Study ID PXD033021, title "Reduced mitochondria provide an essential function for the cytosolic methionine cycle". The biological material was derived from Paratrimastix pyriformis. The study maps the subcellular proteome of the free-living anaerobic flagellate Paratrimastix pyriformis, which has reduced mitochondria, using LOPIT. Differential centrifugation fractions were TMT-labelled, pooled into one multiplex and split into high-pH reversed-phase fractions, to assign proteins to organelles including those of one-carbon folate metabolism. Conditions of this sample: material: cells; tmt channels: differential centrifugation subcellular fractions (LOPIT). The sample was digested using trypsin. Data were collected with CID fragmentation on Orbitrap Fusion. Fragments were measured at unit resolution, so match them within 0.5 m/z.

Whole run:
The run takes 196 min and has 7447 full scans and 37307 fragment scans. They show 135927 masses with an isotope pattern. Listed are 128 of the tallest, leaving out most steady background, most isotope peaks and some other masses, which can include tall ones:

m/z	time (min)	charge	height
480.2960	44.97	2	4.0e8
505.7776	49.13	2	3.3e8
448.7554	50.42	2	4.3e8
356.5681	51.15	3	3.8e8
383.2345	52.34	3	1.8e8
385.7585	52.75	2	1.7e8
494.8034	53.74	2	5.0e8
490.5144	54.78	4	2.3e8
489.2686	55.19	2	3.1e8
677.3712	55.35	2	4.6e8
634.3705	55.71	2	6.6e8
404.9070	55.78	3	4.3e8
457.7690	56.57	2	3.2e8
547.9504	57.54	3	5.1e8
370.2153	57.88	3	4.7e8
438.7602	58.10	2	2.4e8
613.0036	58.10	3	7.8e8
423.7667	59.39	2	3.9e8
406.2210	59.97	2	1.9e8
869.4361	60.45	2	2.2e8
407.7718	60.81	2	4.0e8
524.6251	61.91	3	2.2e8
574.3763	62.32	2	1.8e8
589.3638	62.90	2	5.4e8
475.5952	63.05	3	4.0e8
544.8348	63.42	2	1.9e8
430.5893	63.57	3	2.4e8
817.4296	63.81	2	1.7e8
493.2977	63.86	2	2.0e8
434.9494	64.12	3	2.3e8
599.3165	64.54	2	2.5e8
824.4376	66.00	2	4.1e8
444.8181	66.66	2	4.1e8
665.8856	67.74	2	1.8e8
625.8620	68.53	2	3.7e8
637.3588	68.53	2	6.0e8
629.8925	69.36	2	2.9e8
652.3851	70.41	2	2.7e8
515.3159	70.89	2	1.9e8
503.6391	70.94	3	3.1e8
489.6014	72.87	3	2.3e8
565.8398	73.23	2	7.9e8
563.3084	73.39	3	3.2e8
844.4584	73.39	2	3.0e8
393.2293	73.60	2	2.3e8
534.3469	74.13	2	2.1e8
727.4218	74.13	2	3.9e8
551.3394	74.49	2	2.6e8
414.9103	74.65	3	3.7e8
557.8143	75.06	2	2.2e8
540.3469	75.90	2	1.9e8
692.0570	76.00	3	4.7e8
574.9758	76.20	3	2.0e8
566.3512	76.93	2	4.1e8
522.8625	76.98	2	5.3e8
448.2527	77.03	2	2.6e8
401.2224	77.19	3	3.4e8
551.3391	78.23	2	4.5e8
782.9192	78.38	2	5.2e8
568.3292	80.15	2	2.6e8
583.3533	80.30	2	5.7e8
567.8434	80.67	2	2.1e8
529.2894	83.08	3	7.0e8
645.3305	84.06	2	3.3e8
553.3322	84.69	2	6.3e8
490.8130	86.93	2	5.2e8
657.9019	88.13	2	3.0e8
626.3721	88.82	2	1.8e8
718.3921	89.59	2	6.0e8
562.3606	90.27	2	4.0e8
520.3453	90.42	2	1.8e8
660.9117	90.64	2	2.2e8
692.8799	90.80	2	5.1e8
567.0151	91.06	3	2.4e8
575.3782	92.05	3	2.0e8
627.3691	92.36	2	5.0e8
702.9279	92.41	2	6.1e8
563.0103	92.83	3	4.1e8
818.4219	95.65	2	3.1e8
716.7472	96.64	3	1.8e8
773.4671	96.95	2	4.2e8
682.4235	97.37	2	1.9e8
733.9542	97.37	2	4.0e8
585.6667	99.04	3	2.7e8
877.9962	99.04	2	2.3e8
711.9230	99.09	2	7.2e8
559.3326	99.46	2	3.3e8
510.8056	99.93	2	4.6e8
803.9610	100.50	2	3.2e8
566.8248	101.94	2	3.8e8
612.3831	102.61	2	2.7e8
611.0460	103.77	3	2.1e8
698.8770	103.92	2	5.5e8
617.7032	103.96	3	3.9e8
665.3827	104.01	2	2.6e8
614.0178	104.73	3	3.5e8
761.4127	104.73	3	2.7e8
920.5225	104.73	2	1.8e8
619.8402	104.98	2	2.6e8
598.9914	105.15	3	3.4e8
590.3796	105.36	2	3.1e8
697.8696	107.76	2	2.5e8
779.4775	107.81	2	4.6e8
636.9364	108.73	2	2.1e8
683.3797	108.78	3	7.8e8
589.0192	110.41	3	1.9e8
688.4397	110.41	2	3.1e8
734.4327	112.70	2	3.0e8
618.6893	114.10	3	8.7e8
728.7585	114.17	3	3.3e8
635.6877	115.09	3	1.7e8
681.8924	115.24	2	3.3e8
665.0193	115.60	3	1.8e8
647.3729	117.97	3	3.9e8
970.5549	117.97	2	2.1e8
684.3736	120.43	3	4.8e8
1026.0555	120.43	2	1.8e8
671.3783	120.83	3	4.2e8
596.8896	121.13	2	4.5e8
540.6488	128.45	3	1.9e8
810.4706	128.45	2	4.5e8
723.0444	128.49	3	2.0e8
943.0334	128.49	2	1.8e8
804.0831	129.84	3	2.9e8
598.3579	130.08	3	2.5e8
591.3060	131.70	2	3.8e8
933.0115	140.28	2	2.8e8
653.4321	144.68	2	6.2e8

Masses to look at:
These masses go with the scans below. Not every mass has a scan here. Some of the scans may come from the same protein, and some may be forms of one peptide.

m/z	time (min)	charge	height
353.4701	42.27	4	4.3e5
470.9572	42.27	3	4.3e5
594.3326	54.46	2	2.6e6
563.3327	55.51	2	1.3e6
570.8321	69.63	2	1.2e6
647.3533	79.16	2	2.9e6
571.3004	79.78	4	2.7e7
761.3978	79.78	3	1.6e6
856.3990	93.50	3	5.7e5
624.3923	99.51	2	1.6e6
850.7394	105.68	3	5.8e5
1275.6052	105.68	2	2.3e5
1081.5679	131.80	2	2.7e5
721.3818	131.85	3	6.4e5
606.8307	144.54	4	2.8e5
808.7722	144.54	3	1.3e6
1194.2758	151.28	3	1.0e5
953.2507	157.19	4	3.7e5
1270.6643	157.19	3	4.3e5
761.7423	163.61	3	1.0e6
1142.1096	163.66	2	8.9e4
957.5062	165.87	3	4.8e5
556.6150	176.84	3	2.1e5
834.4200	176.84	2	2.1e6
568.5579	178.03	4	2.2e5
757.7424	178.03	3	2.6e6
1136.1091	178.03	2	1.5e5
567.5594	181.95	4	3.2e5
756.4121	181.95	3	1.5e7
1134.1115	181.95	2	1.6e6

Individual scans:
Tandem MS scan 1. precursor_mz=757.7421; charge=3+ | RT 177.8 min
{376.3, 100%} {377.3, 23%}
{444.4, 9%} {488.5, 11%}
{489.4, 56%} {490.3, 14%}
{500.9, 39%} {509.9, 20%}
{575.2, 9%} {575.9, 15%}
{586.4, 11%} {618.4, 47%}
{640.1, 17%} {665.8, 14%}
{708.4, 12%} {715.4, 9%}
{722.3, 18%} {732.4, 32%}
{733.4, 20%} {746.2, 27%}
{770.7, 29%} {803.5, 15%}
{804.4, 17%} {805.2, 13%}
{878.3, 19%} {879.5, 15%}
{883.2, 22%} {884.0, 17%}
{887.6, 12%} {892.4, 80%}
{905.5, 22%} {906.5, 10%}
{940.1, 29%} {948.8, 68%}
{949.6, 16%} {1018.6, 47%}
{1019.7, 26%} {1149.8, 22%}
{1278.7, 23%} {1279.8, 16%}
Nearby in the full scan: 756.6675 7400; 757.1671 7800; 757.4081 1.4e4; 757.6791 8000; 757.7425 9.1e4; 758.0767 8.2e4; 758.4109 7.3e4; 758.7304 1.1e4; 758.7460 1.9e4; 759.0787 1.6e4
Hits:
  (+229.16)-VEGAFATIMEW(+3.99)ANEIK(+229.16) (prob. 0.90)
Source protein: Pyruvate, phosphate dikinase (PPDK, A0SNX6)
Peak annotations: 376.3 y1, 489.4 y2, 618.4 y3, 732.4 y4, 803.5 y5, 586.4 b4, 804.4 b6, 905.5 b7, 1018.6 b8, 509.9 b8(2+), 1149.8 b9, 575.2 b9(2+), 1278.7 b10, 640.1 b10(2+), 770.7 b12(2+), 892.4 b14(2+), 948.8 b15(2+), 887.6 b7-H2O, 500.9 b8-H2O(2+), 715.4 b5-H2O or y4-NH3, 377.3 y1 iso1, 490.3 y2 iso1, 906.5 b7 iso1, 1019.7 b8 iso1, 1279.8 b10 iso1

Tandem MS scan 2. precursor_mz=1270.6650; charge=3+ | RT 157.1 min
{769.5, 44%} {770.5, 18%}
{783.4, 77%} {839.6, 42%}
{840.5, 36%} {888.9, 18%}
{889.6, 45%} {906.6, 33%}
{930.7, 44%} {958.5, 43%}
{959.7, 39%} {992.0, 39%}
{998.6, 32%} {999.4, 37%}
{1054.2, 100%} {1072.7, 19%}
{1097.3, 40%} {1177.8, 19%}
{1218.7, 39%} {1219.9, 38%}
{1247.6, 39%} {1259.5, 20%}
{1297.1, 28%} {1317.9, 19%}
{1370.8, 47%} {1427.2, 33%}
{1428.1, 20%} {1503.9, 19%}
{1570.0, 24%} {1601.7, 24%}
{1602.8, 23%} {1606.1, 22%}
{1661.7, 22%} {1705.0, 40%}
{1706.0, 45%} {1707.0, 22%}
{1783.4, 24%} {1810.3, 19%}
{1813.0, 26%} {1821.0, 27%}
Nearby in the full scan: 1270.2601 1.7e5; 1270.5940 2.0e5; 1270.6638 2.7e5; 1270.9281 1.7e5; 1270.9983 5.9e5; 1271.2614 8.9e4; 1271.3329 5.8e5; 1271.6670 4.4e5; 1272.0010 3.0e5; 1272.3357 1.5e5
Hits:
  (+229.16)-ITLPDGTHLGNTDIVTLDGGSGEVFLGEVAIQDAR (prob. 0.90)
Source protein: Pyruvate, phosphate dikinase (PPDK, A0SNX6)
Peak annotations: 958.5 y9, 1218.7 y11, 1317.9 y12, 1503.9 y14, 1705.0 y17, 769.5 b5, 1177.8 b9, 783.4 b13(2+), 839.6 b14(2+), 888.9 b15(2+), 1247.6 b23(2+), 1297.1 b24(2+), 1427.2 b26(2+), 1661.7 b31(2+), 1783.4 b33(2+), 770.5 b5 iso1, 1706.0 y17 iso1

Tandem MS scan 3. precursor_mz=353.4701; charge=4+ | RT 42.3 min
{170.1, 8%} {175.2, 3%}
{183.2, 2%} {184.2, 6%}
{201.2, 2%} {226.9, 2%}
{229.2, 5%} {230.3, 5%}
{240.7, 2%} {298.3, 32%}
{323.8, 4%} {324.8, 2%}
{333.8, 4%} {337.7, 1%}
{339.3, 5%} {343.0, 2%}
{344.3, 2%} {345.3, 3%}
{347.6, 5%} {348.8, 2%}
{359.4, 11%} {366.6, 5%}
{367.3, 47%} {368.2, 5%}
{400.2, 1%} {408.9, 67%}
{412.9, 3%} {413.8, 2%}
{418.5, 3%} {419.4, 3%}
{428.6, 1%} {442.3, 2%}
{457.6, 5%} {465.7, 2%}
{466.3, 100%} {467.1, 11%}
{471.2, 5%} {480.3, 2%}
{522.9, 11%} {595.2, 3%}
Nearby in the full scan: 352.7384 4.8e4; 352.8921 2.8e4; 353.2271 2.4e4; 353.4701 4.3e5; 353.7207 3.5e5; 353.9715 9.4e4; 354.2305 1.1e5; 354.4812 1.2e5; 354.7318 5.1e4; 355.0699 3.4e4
Hits:
  (+229.16)-HIDVANK(+229.16)R (prob. 0.99)
Source protein: Pyruvate, phosphate dikinase (PPDK, A0SNX6)
Peak annotations: 175.2 y1, 359.4 y4(2+), 408.9 y5(2+), 466.3 y6(2+), 522.9 y7(2+), 367.3 b1, 595.2 b3, 298.3 b3(2+), 368.2 b1 iso1

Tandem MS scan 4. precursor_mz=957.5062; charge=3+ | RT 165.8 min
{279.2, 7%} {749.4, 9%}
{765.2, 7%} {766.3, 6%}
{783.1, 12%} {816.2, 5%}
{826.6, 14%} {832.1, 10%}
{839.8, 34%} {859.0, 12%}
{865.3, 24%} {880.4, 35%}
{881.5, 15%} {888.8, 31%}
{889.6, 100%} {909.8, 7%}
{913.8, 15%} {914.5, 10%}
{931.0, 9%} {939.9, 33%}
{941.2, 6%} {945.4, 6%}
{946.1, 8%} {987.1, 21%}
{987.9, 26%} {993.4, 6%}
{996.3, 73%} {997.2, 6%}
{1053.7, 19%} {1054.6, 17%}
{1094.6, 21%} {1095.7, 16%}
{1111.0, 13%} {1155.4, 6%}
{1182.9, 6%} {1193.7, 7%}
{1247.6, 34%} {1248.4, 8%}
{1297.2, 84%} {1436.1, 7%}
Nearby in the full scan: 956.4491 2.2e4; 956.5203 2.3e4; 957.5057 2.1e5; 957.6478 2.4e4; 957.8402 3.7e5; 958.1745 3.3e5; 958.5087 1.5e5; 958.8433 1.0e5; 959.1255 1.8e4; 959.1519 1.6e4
Compared with scan 2, the neutral mass is about 939.48 Da lighter. Recurring here: scan 2's b13(2+), b14(2+), b15(2+) and b23(2+). Shifted by that mass: that scan's y11 to 279.2 (y2 here), y17 to 765.2 (y8 here).
Hits:
  (+229.16)-ITLPDGTHLGNTDIVTLDGGSGEVFL (prob. 0.90)
Source protein: Pyruvate, phosphate dikinase (PPDK, A0SNX6)
Peak annotations: 279.2 y2, 765.2 y8, 880.4 y9, 993.4 y10, 1094.6 y11, 1193.7 y12, 826.6 b6, 783.1 b13(2+), 839.8 b14(2+), 888.8 b15(2+), 939.9 b16(2+), 996.3 b17(2+), 1053.7 b18(2+), 1111.0 b20(2+), 1182.9 b22(2+), 1247.6 b23(2+), 909.8 b7-H2O, 987.1 b17-H2O(2+), 881.5 y9 iso1, 1095.7 y11 iso1

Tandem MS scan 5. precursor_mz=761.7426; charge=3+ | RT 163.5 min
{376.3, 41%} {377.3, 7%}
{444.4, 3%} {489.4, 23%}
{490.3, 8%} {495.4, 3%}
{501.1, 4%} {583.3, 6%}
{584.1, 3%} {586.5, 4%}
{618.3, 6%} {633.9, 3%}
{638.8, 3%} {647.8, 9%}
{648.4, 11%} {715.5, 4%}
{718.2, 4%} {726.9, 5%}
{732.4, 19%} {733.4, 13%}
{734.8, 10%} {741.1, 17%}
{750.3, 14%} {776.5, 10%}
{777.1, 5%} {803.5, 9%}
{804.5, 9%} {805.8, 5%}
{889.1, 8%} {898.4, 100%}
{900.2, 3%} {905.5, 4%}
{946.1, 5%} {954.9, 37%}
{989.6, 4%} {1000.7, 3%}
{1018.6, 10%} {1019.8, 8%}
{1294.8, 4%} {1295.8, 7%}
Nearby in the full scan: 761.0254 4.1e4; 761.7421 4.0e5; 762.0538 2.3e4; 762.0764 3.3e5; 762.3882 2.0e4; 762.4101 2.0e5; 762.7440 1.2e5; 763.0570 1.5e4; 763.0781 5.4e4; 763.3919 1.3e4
Compared with scan 1, this peptide measures about 12.00 Da heavier. The peaks in common include scan 1's b7, b8, y1, y2, y3, y4 and y5. Shifted by that mass, divided by the ion's charge: that scan's b14(2+) to 898.4, b15(2+) to 954.9.
Hits:
  (+229.16)-VEGAFATIM(+15.99)EWANEIK(+229.16) (prob. 0.99)
Source protein: Pyruvate, phosphate dikinase (PPDK, A0SNX6)
Peak annotations: 376.3 y1, 489.4 y2, 618.3 y3, 732.4 y4, 803.5 y5, 989.6 y6, 495.4 y6(2+), 905.5 b7, 1018.6 b8, 583.3 b9(2+), 1294.8 b10, 647.8 b10(2+), 741.1 b11(2+), 898.4 b14(2+), 954.9 b15(2+), 638.8 b10-H2O(2+), 889.1 b14-H2O(2+), 377.3 y1 iso1, 490.3 y2 iso1

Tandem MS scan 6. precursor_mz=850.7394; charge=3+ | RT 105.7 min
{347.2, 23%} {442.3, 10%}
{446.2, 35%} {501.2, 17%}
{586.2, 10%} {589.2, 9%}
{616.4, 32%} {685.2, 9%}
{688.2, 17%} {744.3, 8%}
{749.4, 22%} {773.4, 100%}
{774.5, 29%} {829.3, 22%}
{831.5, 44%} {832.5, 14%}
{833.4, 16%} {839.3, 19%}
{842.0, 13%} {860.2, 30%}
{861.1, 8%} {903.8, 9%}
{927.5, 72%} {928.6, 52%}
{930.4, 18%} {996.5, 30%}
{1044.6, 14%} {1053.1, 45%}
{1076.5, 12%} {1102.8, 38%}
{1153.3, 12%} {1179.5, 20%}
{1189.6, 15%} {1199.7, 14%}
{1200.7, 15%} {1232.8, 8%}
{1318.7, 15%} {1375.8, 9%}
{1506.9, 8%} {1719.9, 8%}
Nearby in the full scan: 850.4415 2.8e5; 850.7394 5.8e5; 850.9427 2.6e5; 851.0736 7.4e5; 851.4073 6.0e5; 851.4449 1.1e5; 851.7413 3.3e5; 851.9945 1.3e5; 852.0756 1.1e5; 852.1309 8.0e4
Hits:
  (+229.16)-EETC(+57.02)PDDIEGMNVSQGIVTAR (prob. 0.99)
Source protein: Pyruvate, phosphate dikinase (PPDK, A0SNX6)
Peak annotations: 347.2 y3, 446.2 y4, 616.4 y6, 831.5 y8, 1044.6 y10, 1232.8 y12, 589.2 b3, 749.4 b4, 1076.5 b7, 1189.6 b8, 1318.7 b9, 688.2 b10(2+), 1719.9 b13, 860.2 b13(2+), 903.8 b14(2+), 996.5 b16(2+), 1053.1 b17(2+), 1102.8 b18(2+), 1153.3 b19(2+), 1179.5 b20-H2O(2+), 832.5 y8 iso1

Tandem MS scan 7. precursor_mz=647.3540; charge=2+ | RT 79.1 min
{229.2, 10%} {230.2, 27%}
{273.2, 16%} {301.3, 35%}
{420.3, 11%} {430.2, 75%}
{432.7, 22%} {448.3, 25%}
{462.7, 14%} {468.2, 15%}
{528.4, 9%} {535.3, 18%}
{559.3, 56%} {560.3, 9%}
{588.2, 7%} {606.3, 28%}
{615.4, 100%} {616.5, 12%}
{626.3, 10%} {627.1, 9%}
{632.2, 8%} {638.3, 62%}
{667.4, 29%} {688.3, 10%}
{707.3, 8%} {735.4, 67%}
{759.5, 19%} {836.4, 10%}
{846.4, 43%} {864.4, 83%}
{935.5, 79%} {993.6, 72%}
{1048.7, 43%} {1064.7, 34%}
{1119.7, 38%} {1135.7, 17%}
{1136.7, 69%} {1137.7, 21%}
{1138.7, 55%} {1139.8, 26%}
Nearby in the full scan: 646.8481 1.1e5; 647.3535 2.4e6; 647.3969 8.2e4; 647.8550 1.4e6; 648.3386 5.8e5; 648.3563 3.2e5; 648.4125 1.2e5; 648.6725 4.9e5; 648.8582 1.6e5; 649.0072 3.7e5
Hits:
  (+229.16)-AFSAEEAIAR (prob. 0.99)
Source protein: Pyruvate, phosphate dikinase (PPDK, A0SNX6)
Peak annotations: 559.3 y5, 688.3 y6, 759.5 y7, 846.4 y8, 993.6 y9, 301.3 b1, 448.3 b2, 535.3 b3, 606.3 b4, 735.4 b5, 864.4 b6, 935.5 b7, 1048.7 b8, 1119.7 b9, 229.2 y2-NH3, 588.2 b4-H2O, 273.2 a1, 420.3 a2, 707.3 a5, 430.2 y4 or b2-H2O, 638.3 p-H2O(2+), 560.3 y5 iso1

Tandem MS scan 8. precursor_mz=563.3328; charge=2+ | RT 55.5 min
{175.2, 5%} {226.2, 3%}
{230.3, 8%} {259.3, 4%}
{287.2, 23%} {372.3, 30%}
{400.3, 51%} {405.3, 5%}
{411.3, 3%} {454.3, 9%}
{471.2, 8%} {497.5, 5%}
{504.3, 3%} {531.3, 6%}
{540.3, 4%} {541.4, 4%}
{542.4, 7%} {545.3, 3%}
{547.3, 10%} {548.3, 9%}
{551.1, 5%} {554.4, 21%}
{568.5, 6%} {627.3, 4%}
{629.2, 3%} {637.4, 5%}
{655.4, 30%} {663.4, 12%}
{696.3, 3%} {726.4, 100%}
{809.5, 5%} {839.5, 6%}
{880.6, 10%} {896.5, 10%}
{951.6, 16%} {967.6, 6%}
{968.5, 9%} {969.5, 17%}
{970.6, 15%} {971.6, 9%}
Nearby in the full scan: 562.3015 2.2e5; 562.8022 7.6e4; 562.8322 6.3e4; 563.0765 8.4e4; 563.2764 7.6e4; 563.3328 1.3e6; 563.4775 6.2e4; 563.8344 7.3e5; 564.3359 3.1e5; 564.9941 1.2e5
Hits:
  (+229.16)-GLPASPGAAR (prob. 0.99)
Source protein: Pyruvate, phosphate dikinase (PPDK, A0SNX6)
Peak annotations: 175.2 y1, 471.2 y5, 726.4 y8, 839.5 y9, 287.2 b1, 400.3 b2, 568.5 b4, 655.4 b5, 809.5 b7, 880.6 b8, 951.6 b9, 454.3 y5-NH3, 540.3 y6-H2O, 411.3 y9-H2O(2+), 637.4 b5-H2O, 259.3 a1, 372.3 a2, 627.3 a5, 554.4 p-H2O(2+)

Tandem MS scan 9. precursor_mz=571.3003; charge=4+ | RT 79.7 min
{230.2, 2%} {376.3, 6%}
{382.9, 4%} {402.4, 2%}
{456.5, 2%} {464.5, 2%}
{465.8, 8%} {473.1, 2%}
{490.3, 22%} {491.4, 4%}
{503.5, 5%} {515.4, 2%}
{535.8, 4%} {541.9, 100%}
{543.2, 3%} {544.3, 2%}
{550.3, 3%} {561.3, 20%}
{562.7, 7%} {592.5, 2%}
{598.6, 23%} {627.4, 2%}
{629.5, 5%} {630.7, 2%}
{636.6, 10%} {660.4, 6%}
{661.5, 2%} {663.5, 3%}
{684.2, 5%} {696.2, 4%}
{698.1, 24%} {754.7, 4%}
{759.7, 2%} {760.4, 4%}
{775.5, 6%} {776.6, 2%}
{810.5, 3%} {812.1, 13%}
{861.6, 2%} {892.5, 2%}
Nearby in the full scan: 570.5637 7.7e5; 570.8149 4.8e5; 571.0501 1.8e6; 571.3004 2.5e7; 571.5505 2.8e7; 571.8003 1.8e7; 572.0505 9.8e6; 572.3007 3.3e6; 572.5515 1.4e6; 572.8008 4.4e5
Hits:
  (+229.16)-C(+57.02)C(+57.02)ITGAHDLHIDVANK(+229.16) (prob. 0.99)
Source protein: Pyruvate, phosphate dikinase (PPDK, A0SNX6)
Peak annotations: 376.3 y1, 490.3 y2, 561.3 y3, 660.4 y4, 775.5 y5, 627.4 y9(2+), 810.5 y13(2+), 550.3 b2, 892.5 b6, 629.5 b9(2+), 698.1 b10(2+), 465.8 b10(3+), 812.1 b12(2+), 541.9 b12(3+), 861.6 b13(2+), 598.6 b14(3+), 636.6 b15(3+), 491.4 y2 iso1, 661.5 y4 iso1, 776.6 y5 iso1

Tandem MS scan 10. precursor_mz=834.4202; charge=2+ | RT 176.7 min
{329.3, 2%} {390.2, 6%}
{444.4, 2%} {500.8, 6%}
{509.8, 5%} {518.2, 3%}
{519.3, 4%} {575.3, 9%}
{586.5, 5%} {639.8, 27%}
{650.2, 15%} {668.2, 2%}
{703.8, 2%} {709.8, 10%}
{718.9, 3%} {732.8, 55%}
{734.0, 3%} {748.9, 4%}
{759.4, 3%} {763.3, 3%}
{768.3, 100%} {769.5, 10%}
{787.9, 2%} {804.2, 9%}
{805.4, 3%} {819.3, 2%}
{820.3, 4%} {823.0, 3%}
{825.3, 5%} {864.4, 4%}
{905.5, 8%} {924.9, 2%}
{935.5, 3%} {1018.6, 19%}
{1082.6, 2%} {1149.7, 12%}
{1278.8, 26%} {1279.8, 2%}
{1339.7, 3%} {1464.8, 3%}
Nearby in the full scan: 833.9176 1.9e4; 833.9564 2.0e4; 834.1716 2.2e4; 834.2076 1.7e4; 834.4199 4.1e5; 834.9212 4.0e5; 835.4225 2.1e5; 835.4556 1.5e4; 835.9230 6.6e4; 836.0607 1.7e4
Against scan 1, the neutral mass is about 603.38 Da lighter. The peaks in common include scan 1's b4, b6, b7, b8, b9 and b10.
Hits:
  (+229.16)-VEGAFATIMEWAN (prob. 0.99)
Source protein: Pyruvate, phosphate dikinase (PPDK, A0SNX6)
Peak annotations: 390.2 y3, 519.3 y4, 650.2 y5, 763.3 y6, 864.4 y7, 935.5 y8, 1082.6 y9, 1339.7 y12, 329.3 b1, 586.5 b4, 804.2 b6, 905.5 b7, 1018.6 b8, 1149.7 b9, 1278.8 b10, 1464.8 b11, 805.4 b6 iso1, 1279.8 b10 iso1

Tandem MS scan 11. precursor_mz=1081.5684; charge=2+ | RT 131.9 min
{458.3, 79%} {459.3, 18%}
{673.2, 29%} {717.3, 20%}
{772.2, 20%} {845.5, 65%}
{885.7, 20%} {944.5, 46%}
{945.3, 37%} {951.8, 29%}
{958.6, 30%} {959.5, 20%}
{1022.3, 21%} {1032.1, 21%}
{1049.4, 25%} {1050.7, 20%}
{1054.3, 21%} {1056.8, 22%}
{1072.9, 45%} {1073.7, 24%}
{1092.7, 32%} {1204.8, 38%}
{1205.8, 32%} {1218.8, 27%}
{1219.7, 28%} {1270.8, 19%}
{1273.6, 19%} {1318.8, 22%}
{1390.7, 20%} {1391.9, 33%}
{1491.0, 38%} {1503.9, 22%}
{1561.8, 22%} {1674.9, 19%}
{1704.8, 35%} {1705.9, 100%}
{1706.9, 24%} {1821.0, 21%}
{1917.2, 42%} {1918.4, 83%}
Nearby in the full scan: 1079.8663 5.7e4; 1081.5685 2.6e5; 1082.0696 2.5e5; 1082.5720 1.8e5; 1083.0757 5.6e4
Compared with scan 2, the neutral mass is about 1647.85 Da lighter. Shared peaks include that scan's y9, y11, y14 and y17.
Hits:
  (+229.16)-LDGGSGEVFLGEVAIQDAR (prob. 0.90)
Source protein: Pyruvate, phosphate dikinase (PPDK, A0SNX6)
Peak annotations: 673.2 y6, 772.2 y7, 958.6 y9, 1218.8 y11, 1503.9 y14, 1704.8 y17, 458.3 b2, 845.5 b7, 944.5 b8, 1204.8 b10, 1390.7 b12, 1917.2 b17, 1072.9 p-H2O(2+), 459.3 b2 iso1, 959.5 y9 iso1, 1205.8 b10 iso1

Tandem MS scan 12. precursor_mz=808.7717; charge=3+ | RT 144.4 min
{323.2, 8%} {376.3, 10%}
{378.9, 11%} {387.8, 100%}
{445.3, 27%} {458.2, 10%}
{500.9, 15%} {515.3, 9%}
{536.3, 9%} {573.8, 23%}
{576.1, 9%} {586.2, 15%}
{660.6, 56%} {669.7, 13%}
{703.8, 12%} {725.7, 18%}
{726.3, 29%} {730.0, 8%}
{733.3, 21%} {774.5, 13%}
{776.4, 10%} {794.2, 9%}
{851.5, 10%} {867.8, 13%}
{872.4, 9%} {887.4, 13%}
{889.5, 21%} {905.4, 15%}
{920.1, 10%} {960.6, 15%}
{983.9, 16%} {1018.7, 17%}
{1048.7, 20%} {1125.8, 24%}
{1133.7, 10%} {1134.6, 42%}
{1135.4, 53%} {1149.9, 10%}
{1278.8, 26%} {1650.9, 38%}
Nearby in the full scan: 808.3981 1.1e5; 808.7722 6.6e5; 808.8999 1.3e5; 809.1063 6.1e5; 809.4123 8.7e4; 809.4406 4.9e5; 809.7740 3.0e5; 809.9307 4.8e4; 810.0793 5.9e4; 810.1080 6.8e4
Relative to scan 10, the neutral mass is about 756.47 Da heavier. Recurring here: scan 10's b4, b7, b8 and b10.
Hits:
  (+229.16)-VEGAFATIMEWAN(+0.98)EIK(+229.16)R (prob. 0.99)
Source protein: Pyruvate, phosphate dikinase (PPDK, A0SNX6)
Peak annotations: 323.2 y3(2+), 774.5 y4, 387.8 y4(2+), 889.5 y5, 445.3 y5(2+), 960.6 y6, 573.8 y7(2+), 703.8 y9(2+), 920.1 y13(2+), 983.9 y15(2+), 1048.7 y16(2+), 458.2 b2, 515.3 b3, 586.2 b4, 905.4 b7, 1018.7 b8, 1278.8 b10, 1650.9 b13, 1125.8 b16(2+), 887.4 b7-H2O, 500.9 b8-H2O(2+), 776.4 a6, 733.3 b5 or b11(2+)

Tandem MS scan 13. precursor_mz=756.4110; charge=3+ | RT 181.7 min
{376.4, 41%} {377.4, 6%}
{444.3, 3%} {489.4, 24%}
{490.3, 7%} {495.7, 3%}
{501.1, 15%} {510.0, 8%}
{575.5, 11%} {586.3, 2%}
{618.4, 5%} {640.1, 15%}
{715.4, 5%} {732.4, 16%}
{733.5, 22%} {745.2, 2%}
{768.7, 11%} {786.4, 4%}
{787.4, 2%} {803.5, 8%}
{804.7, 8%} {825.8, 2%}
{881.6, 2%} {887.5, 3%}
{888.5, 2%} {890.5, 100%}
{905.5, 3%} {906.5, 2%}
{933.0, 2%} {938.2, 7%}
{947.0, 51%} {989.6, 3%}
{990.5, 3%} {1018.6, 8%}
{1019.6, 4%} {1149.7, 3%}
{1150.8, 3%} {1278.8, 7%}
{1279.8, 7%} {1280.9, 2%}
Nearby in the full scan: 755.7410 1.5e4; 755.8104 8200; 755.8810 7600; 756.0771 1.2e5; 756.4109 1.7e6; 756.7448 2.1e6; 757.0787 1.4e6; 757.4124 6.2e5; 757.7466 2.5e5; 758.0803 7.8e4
Against scan 1, this peptide measures about 3.99 Da lighter. Shared peaks include scan 1's b9, b9(2+), b10, b10(2+), y1, y2, y3 and y5. Shifted by that mass, divided by the ion's charge: that scan's b12(2+) to 768.7.
Hits:
  (+229.16)-VEGAFATIMEWANEIK(+229.16) (prob. 0.99)
Source protein: Pyruvate, phosphate dikinase (PPDK, A0SNX6)
Peak annotations: 376.4 y1, 489.4 y2, 618.4 y3, 803.5 y5, 989.6 y6, 586.3 b4, 733.5 b5, 1018.6 b8, 510.0 b8(2+), 1149.7 b9, 575.5 b9(2+), 1278.8 b10, 640.1 b10(2+), 768.7 b12(2+), 887.5 b7-H2O, 501.1 b8-H2O(2+), 732.4 y4 or y10(2+), 377.4 y1 iso1, 490.3 y2 iso1, 888.5 b7-H2O iso1, 1019.6 b8 iso1, 1279.8 b10 iso1

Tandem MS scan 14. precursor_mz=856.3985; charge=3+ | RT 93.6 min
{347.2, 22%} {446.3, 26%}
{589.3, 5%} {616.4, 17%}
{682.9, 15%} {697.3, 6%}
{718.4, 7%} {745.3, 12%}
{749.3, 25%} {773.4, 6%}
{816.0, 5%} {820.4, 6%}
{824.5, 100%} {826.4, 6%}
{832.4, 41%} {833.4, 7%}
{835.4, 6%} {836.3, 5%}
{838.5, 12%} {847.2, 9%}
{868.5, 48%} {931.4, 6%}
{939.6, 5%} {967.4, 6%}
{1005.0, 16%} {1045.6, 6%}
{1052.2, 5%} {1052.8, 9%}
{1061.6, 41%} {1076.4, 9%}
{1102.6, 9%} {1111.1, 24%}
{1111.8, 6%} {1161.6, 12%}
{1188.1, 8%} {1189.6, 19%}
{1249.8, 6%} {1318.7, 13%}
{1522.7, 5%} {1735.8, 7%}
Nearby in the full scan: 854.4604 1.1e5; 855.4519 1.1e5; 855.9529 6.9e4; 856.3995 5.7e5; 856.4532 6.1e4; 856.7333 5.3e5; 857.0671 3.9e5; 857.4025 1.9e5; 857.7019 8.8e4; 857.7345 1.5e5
Against scan 6, the neutral mass is about 16.98 Da heavier. Shared peaks include that scan's b3, b4, b7, b8, b9, y3, y4 and y6. Shifted by that mass, divided by the ion's charge: that scan's b13(2+) to 868.5, b16(2+) to 1005.0, b17(2+) to 1061.6, b18(2+) to 1111.1, b19(2+) to 1161.6.
Hits:
  (+229.16)-EETC(+57.02)PDDIEGM(+15.99)NVSQ(+0.98)GIVTAR (prob. 0.98)
Source protein: Pyruvate, phosphate dikinase (PPDK, A0SNX6)
Peak annotations: 347.2 y3, 446.3 y4, 616.4 y6, 745.3 y7, 832.4 y8, 931.4 y9, 1045.6 y10, 1249.8 y12, 589.3 b3, 749.3 b4, 1076.4 b7, 1189.6 b8, 1318.7 b9, 1522.7 b11, 1735.8 b13, 868.5 b13(2+), 1005.0 b16(2+), 1061.6 b17(2+), 1111.1 b18(2+), 1161.6 b19(2+), 967.4 b15-H2O(2+), 1188.1 b20-H2O(2+), 833.4 y8 iso1

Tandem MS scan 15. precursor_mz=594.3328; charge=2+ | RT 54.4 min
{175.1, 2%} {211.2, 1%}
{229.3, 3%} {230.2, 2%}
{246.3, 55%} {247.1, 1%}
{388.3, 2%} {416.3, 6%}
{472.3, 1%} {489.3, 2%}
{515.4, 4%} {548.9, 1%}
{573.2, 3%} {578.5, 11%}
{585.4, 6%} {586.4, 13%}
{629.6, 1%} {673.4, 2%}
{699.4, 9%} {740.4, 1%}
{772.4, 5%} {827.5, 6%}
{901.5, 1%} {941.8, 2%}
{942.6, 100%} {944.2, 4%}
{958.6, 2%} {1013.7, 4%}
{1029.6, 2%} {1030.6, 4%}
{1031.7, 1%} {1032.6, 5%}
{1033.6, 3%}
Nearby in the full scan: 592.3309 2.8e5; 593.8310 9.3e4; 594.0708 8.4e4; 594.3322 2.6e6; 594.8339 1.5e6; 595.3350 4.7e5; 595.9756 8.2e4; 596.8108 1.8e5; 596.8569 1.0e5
Against scan 11, this peptide measures about 974.47 Da lighter. The peaks in common include scan 11's y6 and y7. Shifted by that mass: that scan's b12 to 416.3 (b2 here), b17 to 942.6 (b7 here).
Hits:
  (+229.16)-GEVAIQDAR (prob. 0.99)
Source protein: Pyruvate, phosphate dikinase (PPDK, A0SNX6)
Peak annotations: 175.1 y1, 246.3 y2, 673.4 y6, 772.4 y7, 416.3 b2, 515.4 b3, 586.4 b4, 699.4 b5, 827.5 b6, 942.6 b7, 1013.7 b8, 229.3 y2-NH3, 388.3 a2

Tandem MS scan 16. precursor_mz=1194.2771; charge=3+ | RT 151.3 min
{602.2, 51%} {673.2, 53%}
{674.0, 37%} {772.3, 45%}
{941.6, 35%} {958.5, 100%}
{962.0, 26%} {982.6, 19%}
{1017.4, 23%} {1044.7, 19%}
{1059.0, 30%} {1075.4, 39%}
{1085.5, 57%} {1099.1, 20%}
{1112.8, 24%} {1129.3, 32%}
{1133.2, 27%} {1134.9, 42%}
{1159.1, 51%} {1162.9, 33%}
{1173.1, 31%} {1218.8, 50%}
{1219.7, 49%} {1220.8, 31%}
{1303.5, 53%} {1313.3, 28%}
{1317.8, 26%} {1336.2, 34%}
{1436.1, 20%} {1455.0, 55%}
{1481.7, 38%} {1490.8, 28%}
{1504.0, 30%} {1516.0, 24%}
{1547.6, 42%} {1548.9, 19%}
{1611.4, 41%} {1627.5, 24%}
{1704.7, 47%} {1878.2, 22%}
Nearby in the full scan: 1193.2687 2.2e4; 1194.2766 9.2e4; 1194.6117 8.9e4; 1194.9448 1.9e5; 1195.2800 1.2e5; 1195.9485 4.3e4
Relative to scan 2, the neutral mass is about 229.16 Da lighter. Shared peaks include that scan's y9, y11 and y17.
Hits:
  ITLPDGTHLGNTDIVTLDGGSGEVFLGEVAIQDAR (prob. 0.90)
Source protein: Pyruvate, phosphate dikinase (PPDK, A0SNX6)
Peak annotations: 602.2 y5, 673.2 y6, 772.3 y7, 958.5 y9, 1218.8 y11, 1704.7 y17, 1017.4 y20(2+), 962.0 y28(3+), 1627.5 y32(2+), 1085.5 y32(3+), 1547.6 b15, 1455.0 b29(2+), 1173.1 b24-H2O(2+), 1219.7 y11 iso1

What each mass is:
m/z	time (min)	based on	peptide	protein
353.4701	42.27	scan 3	(+229.16)-HIDVANK(+229.16)R	PPDK
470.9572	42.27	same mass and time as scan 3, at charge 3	(+229.16)-HIDVANK(+229.16)R	PPDK
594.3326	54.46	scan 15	(+229.16)-GEVAIQDAR	PPDK
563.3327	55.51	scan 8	(+229.16)-GLPASPGAAR	PPDK
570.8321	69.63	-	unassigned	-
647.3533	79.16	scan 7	(+229.16)-AFSAEEAIAR	PPDK
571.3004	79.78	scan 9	(+229.16)-C(+57.02)C(+57.02)ITGAHDLHIDVANK(+229.16)	PPDK
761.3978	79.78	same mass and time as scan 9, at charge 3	(+229.16)-C(+57.02)C(+57.02)ITGAHDLHIDVANK(+229.16)	PPDK
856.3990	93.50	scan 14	(+229.16)-EETC(+57.02)PDDIEGM(+15.99)NVSQ(+0.98)GIVTAR	PPDK
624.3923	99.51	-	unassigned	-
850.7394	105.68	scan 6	(+229.16)-EETC(+57.02)PDDIEGMNVSQGIVTAR	PPDK
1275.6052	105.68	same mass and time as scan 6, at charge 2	(+229.16)-EETC(+57.02)PDDIEGMNVSQGIVTAR	PPDK
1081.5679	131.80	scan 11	(+229.16)-LDGGSGEVFLGEVAIQDAR	PPDK
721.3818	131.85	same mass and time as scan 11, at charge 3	(+229.16)-LDGGSGEVFLGEVAIQDAR	PPDK
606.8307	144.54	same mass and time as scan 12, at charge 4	(+229.16)-VEGAFATIMEWAN(+0.98)EIK(+229.16)R	PPDK
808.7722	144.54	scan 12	(+229.16)-VEGAFATIMEWAN(+0.98)EIK(+229.16)R	PPDK
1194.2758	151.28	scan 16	ITLPDGTHLGNTDIVTLDGGSGEVFLGEVAIQDAR	PPDK
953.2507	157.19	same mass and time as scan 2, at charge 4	(+229.16)-ITLPDGTHLGNTDIVTLDGGSGEVFLGEVAIQDAR	PPDK
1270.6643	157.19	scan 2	(+229.16)-ITLPDGTHLGNTDIVTLDGGSGEVFLGEVAIQDAR	PPDK
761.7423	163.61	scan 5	(+229.16)-VEGAFATIM(+15.99)EWANEIK(+229.16)	PPDK
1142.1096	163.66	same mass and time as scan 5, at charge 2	(+229.16)-VEGAFATIM(+15.99)EWANEIK(+229.16)	PPDK
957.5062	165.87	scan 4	(+229.16)-ITLPDGTHLGNTDIVTLDGGSGEVFL	PPDK
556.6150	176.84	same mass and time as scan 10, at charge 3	(+229.16)-VEGAFATIMEWAN	PPDK
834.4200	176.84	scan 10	(+229.16)-VEGAFATIMEWAN	PPDK
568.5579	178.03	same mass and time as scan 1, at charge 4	(+229.16)-VEGAFATIMEW(+3.99)ANEIK(+229.16)	PPDK
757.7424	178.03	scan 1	(+229.16)-VEGAFATIMEW(+3.99)ANEIK(+229.16)	PPDK
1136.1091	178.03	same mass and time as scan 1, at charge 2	(+229.16)-VEGAFATIMEW(+3.99)ANEIK(+229.16)	PPDK
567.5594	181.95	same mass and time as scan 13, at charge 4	(+229.16)-VEGAFATIMEWANEIK(+229.16)	PPDK
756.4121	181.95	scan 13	(+229.16)-VEGAFATIMEWANEIK(+229.16)	PPDK
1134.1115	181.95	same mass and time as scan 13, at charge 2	(+229.16)-VEGAFATIMEWANEIK(+229.16)	PPDK

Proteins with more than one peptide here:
- Scans 1, 2, 3, 4, 5, 6, 7, 8, 9, 10, 11, 12, 13, 14, 15 and 16: 12 peptides of Pyruvate, phosphate dikinase (PPDK, A0SNX6). These scans cover residues 389-398, 402-411, 423-443 and 460-528 of its 878 residues.